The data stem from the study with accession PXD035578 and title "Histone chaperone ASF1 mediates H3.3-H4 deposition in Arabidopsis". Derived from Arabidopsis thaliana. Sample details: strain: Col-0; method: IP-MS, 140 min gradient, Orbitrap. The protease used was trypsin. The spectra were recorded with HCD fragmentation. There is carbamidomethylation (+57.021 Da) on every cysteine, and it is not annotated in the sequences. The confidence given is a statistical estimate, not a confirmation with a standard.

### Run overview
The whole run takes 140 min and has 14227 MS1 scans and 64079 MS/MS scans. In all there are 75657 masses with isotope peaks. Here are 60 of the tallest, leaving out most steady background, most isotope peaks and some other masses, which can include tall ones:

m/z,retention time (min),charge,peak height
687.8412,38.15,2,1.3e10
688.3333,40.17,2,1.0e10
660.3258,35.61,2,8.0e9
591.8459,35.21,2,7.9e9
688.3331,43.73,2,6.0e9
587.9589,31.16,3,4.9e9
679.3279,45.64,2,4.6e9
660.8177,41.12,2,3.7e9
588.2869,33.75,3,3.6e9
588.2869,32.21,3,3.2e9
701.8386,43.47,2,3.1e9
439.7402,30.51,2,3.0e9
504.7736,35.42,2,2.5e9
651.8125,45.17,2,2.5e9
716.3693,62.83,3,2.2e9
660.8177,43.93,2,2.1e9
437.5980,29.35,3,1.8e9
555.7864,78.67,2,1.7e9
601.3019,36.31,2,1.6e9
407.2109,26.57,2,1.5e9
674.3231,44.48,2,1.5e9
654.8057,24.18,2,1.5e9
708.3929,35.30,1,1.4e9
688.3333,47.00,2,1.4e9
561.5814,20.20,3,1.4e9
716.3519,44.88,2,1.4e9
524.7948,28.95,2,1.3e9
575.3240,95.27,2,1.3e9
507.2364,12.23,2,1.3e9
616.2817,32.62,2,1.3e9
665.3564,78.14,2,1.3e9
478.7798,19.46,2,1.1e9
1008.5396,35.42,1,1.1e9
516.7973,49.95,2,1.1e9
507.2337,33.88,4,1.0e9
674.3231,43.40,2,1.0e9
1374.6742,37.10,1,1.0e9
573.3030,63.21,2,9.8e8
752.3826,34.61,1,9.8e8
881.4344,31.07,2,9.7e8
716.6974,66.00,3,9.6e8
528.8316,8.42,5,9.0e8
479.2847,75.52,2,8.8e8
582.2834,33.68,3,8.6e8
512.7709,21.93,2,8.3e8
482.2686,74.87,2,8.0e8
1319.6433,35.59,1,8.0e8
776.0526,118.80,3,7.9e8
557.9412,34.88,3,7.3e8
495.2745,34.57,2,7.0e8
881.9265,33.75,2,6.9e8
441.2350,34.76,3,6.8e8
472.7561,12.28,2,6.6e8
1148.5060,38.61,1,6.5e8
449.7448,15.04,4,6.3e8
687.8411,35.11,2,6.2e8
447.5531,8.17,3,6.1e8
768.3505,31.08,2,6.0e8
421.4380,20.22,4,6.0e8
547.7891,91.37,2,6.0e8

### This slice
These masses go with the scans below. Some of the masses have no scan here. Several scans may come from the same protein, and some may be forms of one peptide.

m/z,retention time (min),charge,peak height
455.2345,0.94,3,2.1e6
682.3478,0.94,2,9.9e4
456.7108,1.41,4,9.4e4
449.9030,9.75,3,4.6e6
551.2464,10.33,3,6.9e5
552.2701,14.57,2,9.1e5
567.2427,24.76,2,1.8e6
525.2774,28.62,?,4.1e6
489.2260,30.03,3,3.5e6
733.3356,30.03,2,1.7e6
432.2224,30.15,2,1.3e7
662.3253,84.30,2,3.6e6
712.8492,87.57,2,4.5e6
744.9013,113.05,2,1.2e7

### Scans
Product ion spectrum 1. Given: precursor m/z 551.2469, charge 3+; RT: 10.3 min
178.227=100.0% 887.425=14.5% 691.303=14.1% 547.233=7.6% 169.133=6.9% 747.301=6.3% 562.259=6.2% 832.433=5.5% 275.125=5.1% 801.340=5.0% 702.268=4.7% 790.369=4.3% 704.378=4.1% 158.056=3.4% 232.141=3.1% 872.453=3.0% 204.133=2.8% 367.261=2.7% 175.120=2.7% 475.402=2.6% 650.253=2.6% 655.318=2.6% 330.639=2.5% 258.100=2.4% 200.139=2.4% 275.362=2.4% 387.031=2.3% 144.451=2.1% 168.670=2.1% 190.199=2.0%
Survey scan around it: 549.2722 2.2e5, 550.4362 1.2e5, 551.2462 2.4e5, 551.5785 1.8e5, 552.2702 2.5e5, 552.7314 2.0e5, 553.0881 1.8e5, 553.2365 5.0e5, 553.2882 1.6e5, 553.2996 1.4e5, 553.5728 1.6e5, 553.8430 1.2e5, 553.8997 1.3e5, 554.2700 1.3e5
Best match: HHGSQMSPVENSEGR
Confidence: 99%
From: SRM102 (srm102, Q9FYB2)
Interpreted peaks:
175.120  y1
232.141  y2
275.125  b2
330.639  b6-H2O++
547.233  b5
562.259  y5
691.303  y6
747.301  b7-H2O
790.369  y7
887.425  y8

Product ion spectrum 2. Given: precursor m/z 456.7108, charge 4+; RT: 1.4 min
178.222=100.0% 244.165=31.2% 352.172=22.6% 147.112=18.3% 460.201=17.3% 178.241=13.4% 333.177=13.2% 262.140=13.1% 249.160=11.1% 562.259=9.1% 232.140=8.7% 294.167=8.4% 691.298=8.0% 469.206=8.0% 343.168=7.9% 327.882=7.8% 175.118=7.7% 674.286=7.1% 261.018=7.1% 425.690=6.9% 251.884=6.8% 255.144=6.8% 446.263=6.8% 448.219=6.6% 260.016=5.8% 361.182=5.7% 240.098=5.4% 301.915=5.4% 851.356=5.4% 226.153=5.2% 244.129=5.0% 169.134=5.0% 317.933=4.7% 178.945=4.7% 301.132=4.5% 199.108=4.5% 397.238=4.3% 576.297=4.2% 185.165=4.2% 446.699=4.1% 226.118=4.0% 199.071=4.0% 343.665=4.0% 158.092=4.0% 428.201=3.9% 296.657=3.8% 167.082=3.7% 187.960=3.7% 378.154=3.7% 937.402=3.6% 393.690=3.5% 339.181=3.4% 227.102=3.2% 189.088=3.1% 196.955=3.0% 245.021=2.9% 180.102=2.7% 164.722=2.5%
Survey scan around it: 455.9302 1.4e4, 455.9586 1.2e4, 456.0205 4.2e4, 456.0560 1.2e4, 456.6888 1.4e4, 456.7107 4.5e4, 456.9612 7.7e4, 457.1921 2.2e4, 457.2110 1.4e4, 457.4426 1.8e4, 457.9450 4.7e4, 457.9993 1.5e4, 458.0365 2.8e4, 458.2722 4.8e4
Relative to scan 1, the neutral mass is about 172.10 Da heavier. The peaks in common include scan 1's y1, y2, y5 and y6.
Best match: RHHGSQM[+15.9949]SPVENSEGR
Confidence: 99%
From: SRM102 (srm102, Q9FYB2)
Interpreted peaks:
158.092  y1-NH3
175.118  y1
232.140  y2
294.167  b2
343.168  y3-H2O
352.172  b6++
361.182  y3
425.690  b7++
448.219  y4
460.201  b8-H2O++
469.206  b8++
562.259  y5
691.298  y6
937.402  b8

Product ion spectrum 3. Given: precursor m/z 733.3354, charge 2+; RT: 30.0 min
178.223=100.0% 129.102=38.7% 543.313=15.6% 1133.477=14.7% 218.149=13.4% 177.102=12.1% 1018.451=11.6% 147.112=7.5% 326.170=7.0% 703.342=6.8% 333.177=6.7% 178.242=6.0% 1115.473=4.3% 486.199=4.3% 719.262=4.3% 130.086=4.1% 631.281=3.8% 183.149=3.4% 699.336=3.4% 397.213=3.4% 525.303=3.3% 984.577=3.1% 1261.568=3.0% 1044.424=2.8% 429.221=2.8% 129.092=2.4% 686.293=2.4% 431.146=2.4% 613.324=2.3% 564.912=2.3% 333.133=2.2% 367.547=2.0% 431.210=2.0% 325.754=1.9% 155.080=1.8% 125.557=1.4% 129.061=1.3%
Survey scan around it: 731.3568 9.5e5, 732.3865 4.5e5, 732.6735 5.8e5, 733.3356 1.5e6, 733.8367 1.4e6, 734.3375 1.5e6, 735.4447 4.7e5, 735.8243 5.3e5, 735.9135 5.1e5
Best match: GFKDGEECPLDAK
Confidence: 99%
From: KRR1 family protein (At3g24080, F4J5D3)
Interpreted peaks:
129.102  y1-H2O
130.086  y1-NH3
147.112  y1
177.102  a2
218.149  y2
326.170  int PLD
333.177  y3
486.199  int CPLD
525.303  y5-H2O
543.313  y5
631.281  y11++
703.342  y6
1018.451  y9
1115.473  b10-H2O
1261.568  y11

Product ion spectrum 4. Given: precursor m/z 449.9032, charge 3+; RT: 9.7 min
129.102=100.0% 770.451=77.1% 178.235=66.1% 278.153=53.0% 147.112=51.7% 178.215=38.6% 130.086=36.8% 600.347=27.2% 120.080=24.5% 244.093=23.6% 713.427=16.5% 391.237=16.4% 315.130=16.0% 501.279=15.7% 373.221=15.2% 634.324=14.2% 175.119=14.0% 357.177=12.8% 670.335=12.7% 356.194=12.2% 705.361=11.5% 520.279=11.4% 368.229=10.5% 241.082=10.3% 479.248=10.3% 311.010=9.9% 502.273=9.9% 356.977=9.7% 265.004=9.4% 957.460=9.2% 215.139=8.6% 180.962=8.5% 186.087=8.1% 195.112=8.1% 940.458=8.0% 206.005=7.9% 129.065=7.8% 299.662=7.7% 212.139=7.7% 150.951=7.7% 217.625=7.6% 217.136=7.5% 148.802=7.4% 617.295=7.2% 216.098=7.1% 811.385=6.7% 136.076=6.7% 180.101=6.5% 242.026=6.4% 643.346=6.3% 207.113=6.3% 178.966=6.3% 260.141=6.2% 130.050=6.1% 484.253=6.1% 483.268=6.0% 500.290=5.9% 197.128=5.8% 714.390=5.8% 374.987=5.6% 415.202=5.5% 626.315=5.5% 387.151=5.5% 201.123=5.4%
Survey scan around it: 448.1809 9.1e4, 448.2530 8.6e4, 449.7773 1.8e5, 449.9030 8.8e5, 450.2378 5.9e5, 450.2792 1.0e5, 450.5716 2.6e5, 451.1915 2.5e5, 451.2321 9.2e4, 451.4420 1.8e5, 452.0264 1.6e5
Best match: KKQEEANEIMK
Confidence: 99%
From: SRM102 (srm102, Q9FYB2)
Interpreted peaks:
129.102  b2++
130.086  y1-NH3
147.112  y1
260.141  y2-H2O
278.153  y2
315.130  int EAN
357.177  int NEI
368.229  b3-NH3
387.151  int QEE
391.237  y3
502.273  y4-H2O
520.279  y4
617.295  y5-NH3
626.315  b5-NH3
634.324  y5
643.346  b5
705.361  y6
811.385  b7-NH3
957.460  b8

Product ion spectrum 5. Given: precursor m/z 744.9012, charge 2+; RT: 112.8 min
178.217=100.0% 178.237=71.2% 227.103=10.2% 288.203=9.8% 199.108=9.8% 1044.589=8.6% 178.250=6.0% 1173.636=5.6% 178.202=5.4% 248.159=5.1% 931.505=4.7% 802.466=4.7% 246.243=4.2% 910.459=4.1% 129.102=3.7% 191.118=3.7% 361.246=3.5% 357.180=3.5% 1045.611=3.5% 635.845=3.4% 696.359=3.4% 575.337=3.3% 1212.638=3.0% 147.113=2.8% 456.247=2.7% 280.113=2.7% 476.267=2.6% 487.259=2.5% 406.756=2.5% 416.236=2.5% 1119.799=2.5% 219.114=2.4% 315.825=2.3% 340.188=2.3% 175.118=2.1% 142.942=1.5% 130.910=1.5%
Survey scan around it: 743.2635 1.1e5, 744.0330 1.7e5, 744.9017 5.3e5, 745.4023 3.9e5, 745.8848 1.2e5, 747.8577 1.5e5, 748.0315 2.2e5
Best match: FAPELENLVDITK
Confidence: 99%
From: SRM102 (srm102, Q9FYB2)
Interpreted peaks:
129.102  y1-H2O
147.113  y1
191.118  a2
219.114  b2
248.159  y2
361.246  y3
476.267  y4
575.337  y5
635.845  y11++
802.466  y7
931.505  y8
1044.589  y9
1173.636  y10

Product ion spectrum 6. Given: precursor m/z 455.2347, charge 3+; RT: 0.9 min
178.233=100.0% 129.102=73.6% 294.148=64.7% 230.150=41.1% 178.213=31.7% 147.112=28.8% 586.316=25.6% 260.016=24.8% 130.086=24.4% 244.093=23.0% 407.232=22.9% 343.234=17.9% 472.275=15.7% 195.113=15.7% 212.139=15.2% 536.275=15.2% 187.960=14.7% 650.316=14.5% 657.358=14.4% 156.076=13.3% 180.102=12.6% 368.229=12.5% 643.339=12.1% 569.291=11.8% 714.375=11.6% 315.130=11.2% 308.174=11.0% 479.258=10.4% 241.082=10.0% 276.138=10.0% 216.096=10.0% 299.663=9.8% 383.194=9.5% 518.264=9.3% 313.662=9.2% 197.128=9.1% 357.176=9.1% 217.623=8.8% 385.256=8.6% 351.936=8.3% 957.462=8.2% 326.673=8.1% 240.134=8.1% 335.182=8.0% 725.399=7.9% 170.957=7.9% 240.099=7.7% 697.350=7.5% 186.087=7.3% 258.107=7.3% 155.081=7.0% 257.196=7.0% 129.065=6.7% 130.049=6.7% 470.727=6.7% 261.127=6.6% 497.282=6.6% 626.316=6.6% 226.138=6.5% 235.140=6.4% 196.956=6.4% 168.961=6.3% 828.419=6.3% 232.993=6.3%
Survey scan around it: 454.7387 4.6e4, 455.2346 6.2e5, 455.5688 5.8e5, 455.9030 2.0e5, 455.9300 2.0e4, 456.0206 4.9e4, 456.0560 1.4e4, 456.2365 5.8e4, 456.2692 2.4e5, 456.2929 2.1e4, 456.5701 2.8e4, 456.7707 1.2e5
Compared with scan 4, the neutral mass is about 15.99 Da heavier. The peaks in common include scan 4's b2++, b5, b8 and y1. Shifted by that mass: that scan's y2 to 294.148, y3 to 407.232, y4 to 536.275, y5 to 650.316.
Best match: KKQEEANEIM[+15.9949]K
Confidence: 99%
From: SRM102 (srm102, Q9FYB2)
Interpreted peaks:
129.102  b2++
130.086  y1-NH3
147.112  y1
230.150  y2-CH4SO
257.196  b2
276.138  y2-H2O
294.148  y2
313.662  b5-NH3++
315.130  int EAN
343.234  y3-CH4SO
357.176  int NEI
368.229  b3-NH3
385.256  b3
407.232  y3
472.275  y4-CH4SO
518.264  y4-H2O
536.275  y4
586.316  y5-CH4SO
626.316  b5-NH3
643.339  b5
650.316  y5
657.358  y6-CH4SO
697.350  b6-NH3
714.375  b6
828.419  b7
957.462  b8

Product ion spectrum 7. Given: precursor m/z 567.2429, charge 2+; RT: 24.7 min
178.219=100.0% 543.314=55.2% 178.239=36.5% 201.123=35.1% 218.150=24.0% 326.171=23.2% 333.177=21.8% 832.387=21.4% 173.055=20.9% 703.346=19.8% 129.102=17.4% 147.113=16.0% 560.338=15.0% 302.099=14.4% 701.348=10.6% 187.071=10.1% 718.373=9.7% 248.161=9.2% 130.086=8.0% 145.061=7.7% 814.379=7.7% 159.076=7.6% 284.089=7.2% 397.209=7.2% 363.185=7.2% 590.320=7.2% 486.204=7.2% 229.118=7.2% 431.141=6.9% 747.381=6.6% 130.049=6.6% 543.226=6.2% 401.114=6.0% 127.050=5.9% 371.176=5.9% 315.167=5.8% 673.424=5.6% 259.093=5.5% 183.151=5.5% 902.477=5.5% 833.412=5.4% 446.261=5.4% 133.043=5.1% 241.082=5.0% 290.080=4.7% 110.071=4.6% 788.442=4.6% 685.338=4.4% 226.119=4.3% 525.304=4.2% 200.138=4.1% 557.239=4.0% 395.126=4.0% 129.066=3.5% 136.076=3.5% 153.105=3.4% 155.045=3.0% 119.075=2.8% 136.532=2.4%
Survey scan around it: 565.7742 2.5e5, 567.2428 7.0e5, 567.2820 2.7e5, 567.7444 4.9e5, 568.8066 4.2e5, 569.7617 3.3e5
Against scan 3, this peptide measures about 332.19 Da lighter. The peaks in common include scan 3's y1, y2, y3, y5 and y6.
Best match: DGEECPLDAK
Confidence: 99%
From: KRR1 family protein (At3g24080, F4J5D3)
Interpreted peaks:
129.102  y1-H2O
130.086  y1-NH3
133.043  Imm-C(cam)
145.061  a2
147.113  y1
155.045  b2-H2O
159.076  int GE-CO
173.055  b2
187.071  int GE
200.138  y2-H2O
201.123  y2-NH3
218.150  y2
229.118  int LD
241.082  int EE-H2O
259.093  int EE
284.089  b3-H2O
290.080  int EC
302.099  b3
315.167  y3-H2O
326.171  int PLD
333.177  y3
371.176  int CPL
397.209  int PLDA
431.141  b4
446.261  y4
486.204  int CPLD
525.304  y5-H2O
543.314  y5
685.338  y6-H2O
703.346  y6
814.379  y7-H2O
832.387  y7

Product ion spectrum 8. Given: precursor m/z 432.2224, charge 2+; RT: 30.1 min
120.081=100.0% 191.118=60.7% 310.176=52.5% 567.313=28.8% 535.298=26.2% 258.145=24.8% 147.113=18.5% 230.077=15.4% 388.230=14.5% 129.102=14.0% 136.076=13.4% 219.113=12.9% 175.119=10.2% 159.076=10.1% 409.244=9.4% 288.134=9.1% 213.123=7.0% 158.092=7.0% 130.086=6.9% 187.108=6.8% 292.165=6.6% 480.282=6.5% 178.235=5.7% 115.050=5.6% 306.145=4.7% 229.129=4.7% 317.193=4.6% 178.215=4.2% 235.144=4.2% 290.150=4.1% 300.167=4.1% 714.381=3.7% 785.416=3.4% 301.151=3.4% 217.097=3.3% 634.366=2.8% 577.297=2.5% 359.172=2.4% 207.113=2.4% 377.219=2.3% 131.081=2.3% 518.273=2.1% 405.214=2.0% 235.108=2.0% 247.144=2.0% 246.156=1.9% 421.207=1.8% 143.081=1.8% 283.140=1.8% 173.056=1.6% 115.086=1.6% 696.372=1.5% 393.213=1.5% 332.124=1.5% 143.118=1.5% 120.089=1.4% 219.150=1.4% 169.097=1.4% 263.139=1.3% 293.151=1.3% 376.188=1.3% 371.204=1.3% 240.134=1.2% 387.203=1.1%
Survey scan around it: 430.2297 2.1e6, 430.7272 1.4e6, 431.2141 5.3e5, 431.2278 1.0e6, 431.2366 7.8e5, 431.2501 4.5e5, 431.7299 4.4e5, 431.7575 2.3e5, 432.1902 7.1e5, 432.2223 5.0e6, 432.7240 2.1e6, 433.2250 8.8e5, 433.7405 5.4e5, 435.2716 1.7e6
Best match: GGDVFAAAR
Confidence: 99%
From: KRR1 family protein (At3g24080, F4J5D3)
Interpreted peaks:
115.050  b2
120.081  Imm-F
158.092  y1-NH3
175.119  y1
229.129  y2-NH3
230.077  b3
246.156  y2
290.150  int FAA
300.167  y3-NH3
317.193  y3
371.204  y4-NH3
388.230  y4
518.273  y5-NH3
535.298  y5
634.366  y6

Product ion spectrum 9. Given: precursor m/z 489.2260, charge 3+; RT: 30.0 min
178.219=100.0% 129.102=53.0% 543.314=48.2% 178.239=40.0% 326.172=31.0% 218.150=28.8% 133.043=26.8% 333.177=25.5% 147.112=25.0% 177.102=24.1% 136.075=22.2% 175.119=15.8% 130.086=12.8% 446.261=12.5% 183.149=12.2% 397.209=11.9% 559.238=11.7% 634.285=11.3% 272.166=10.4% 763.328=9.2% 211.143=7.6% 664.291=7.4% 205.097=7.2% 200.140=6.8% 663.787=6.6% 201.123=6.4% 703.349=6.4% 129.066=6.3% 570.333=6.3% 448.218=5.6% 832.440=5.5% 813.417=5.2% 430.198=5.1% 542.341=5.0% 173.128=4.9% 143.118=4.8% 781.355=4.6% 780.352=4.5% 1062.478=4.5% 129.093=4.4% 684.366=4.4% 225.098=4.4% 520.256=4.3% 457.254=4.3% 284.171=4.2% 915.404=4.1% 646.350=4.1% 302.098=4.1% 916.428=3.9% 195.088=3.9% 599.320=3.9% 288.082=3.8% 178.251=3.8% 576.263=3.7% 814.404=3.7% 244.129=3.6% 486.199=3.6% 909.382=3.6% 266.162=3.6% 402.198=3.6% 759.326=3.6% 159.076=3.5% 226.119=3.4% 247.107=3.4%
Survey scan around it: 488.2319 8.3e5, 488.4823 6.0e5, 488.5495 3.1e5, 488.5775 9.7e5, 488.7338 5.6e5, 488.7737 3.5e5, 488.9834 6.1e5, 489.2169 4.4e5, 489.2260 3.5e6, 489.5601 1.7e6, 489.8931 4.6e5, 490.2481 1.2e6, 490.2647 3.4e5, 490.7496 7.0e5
Same neutral mass as scan 3, in a different charge state and at about the same time. Shared peaks include that scan's y1, y2, y3, y5 and y6.
Best match: GFKDGEECPLDAK
Confidence: 99%
From: KRR1 family protein (At3g24080, F4J5D3)
Interpreted peaks:
129.102  y1-H2O
130.086  y1-NH3
133.043  Imm-C(cam)
147.112  y1
177.102  a2
200.140  y2-H2O
201.123  y2-NH3
205.097  b2
218.150  y2
302.098  int DGE
326.172  int PLD
333.177  y3
397.209  int PLDA
446.261  y4
448.218  b4
486.199  int CPLD
543.314  y5
634.285  b6
703.349  y6
763.328  b7

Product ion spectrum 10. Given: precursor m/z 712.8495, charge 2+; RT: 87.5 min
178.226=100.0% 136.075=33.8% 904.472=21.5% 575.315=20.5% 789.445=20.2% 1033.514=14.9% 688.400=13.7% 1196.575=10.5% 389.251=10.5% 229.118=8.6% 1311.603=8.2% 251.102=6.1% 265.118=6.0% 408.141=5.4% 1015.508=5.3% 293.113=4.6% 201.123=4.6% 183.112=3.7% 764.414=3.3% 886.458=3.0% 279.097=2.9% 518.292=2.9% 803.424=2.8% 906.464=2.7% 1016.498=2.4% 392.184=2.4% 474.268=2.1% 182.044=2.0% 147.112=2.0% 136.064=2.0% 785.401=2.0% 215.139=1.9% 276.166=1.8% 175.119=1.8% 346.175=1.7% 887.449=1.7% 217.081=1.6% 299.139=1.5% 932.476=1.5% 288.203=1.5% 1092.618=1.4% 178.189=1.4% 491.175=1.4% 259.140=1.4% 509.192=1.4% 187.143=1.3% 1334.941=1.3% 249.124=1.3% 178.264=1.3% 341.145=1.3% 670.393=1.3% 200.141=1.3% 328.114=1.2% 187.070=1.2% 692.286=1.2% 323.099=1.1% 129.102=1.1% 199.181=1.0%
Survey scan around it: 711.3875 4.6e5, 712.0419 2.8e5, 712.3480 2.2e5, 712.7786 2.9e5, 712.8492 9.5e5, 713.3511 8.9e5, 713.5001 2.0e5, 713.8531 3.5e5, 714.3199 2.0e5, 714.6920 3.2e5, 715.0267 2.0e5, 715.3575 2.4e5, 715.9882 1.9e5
Best match: LDYEDTIGELRT
Confidence: 99%
From: KRR1 family protein (At3g24080, F4J5D3)
Interpreted peaks:
136.075  Imm-Y
187.070  int GE
187.143  int TI-CO
201.123  a2
215.139  int TI
217.081  int DT
229.118  b2
251.102  int DY-CO
259.140  y2-NH3
265.118  int YE-CO
276.166  y2
279.097  int DY
293.113  int YE
389.251  y3
392.184  b3
408.141  int DYE
518.292  y4
575.315  y5
670.393  y6-H2O
688.400  y6
789.445  y7
886.458  y8-H2O
887.449  y8-NH3
904.472  y8
1015.508  y9-H2O
1033.514  y9
1196.575  y10
1311.603  y11

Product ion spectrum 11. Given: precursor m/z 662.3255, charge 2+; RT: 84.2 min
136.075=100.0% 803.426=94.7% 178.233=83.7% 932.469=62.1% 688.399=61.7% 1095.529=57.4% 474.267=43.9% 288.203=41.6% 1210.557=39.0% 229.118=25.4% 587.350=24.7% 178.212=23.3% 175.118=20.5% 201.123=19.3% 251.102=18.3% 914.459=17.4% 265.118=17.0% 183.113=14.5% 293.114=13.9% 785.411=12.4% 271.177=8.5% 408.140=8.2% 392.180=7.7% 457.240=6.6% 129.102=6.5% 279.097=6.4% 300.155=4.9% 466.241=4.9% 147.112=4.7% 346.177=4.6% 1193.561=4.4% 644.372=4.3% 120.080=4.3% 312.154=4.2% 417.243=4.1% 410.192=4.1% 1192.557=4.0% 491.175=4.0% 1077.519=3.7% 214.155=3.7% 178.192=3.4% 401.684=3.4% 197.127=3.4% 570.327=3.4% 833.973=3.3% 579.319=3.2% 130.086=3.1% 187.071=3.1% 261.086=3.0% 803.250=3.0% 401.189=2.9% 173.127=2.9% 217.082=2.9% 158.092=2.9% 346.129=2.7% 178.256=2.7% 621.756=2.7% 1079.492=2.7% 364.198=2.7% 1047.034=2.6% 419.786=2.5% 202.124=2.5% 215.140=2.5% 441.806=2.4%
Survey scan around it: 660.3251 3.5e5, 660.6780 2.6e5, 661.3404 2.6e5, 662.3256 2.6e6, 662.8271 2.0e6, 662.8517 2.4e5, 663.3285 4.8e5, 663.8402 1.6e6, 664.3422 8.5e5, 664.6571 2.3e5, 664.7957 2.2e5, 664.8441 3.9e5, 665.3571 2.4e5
Relative to scan 10, the neutral mass is about 101.05 Da lighter. The peaks in common include scan 10's b2 and b3. Shifted by that mass: that scan's y2 to 175.118 (y1 here), y3 to 288.203 (y2 here), y4 to 417.243 (y3 here), y5 to 474.267 (y4 here), y6 to 587.350 (y5 here).
Best match: LDYEDTIGELR
Confidence: 99%
From: KRR1 family protein (At3g24080, F4J5D3)
Interpreted peaks:
136.075  Imm-Y
158.092  y1-NH3
175.118  y1
187.071  int GE
197.127  int TI-H2O
201.123  a2
215.140  int TI
217.082  int DT
229.118  b2
251.102  int DY-CO
265.118  int YE-CO
271.177  y2-NH3
279.097  int DY
288.203  y2
293.114  int YE
300.155  int IGE
392.180  b3
408.140  int DYE
417.243  y3
457.240  y4-NH3
474.267  y4
570.327  y5-NH3
587.350  y5
688.399  y6
785.411  y7-H2O
803.426  y7
914.459  y8-H2O
932.469  y8
1077.519  y9-H2O
1095.529  y9
1192.557  y10-H2O
1193.561  y10-H2O isotope
1210.557  y10

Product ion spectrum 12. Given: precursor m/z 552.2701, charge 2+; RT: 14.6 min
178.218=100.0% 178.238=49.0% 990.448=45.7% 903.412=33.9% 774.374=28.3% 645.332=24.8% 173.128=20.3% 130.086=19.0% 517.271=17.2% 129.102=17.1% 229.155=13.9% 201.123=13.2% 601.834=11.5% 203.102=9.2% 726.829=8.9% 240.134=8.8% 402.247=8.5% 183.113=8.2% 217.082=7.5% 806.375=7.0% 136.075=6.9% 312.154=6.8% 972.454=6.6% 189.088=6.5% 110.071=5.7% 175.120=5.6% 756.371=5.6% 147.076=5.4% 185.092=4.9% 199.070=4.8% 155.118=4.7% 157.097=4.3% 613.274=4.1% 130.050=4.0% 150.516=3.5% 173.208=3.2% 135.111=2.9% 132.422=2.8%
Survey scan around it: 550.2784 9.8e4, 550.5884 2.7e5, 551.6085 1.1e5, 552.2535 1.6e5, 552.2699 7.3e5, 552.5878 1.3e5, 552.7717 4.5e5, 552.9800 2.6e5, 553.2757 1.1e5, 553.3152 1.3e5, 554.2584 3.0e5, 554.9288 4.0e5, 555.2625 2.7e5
Best match: LSEEQDRVQ
Confidence: 99%
From: SRM102 (srm102, Q9FYB2)
Interpreted peaks:
130.050  y1-NH3
147.076  y1
173.128  a2
183.113  b2-H2O
189.088  int SE-CO
199.070  int SE-H2O
201.123  b2
217.082  int SE
312.154  b3-H2O
402.247  y3
517.271  y4
645.332  y5
756.371  y6-H2O
774.374  y6
903.412  y7
990.448  y8

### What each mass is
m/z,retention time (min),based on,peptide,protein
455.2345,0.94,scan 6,KKQEEANEIM[+15.9949]K,srm102
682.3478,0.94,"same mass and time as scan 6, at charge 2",KKQEEANEIM[+15.9949]K,srm102
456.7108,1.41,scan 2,RHHGSQM[+15.9949]SPVENSEGR,srm102
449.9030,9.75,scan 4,KKQEEANEIMK,srm102
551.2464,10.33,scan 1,HHGSQMSPVENSEGR,srm102
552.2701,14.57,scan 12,LSEEQDRVQ,srm102
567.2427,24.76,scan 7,DGEECPLDAK,KRR1 family protein (F4J5D3)
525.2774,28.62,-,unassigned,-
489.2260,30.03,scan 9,GFKDGEECPLDAK,KRR1 family protein (F4J5D3)
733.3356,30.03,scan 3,GFKDGEECPLDAK,KRR1 family protein (F4J5D3)
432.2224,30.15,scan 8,GGDVFAAAR,KRR1 family protein (F4J5D3)
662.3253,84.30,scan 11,LDYEDTIGELR,KRR1 family protein (F4J5D3)
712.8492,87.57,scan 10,LDYEDTIGELRT,KRR1 family protein (F4J5D3)
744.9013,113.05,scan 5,FAPELENLVDITK,srm102

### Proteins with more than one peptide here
- Scans 1, 2, 4, 5, 6 and 12: 5 peptides of SRM102 (srm102, Q9FYB2). These scans cover residues 30-42, 132-142, 663-671 and 721-736 of its 894 residues.
- Scans 3, 7, 8, 9, 10 and 11: 5 peptides of KRR1 family protein (At3g24080, F4J5D3). These scans cover residues 345-357, 419-427 and 492-503 of its 638 residues.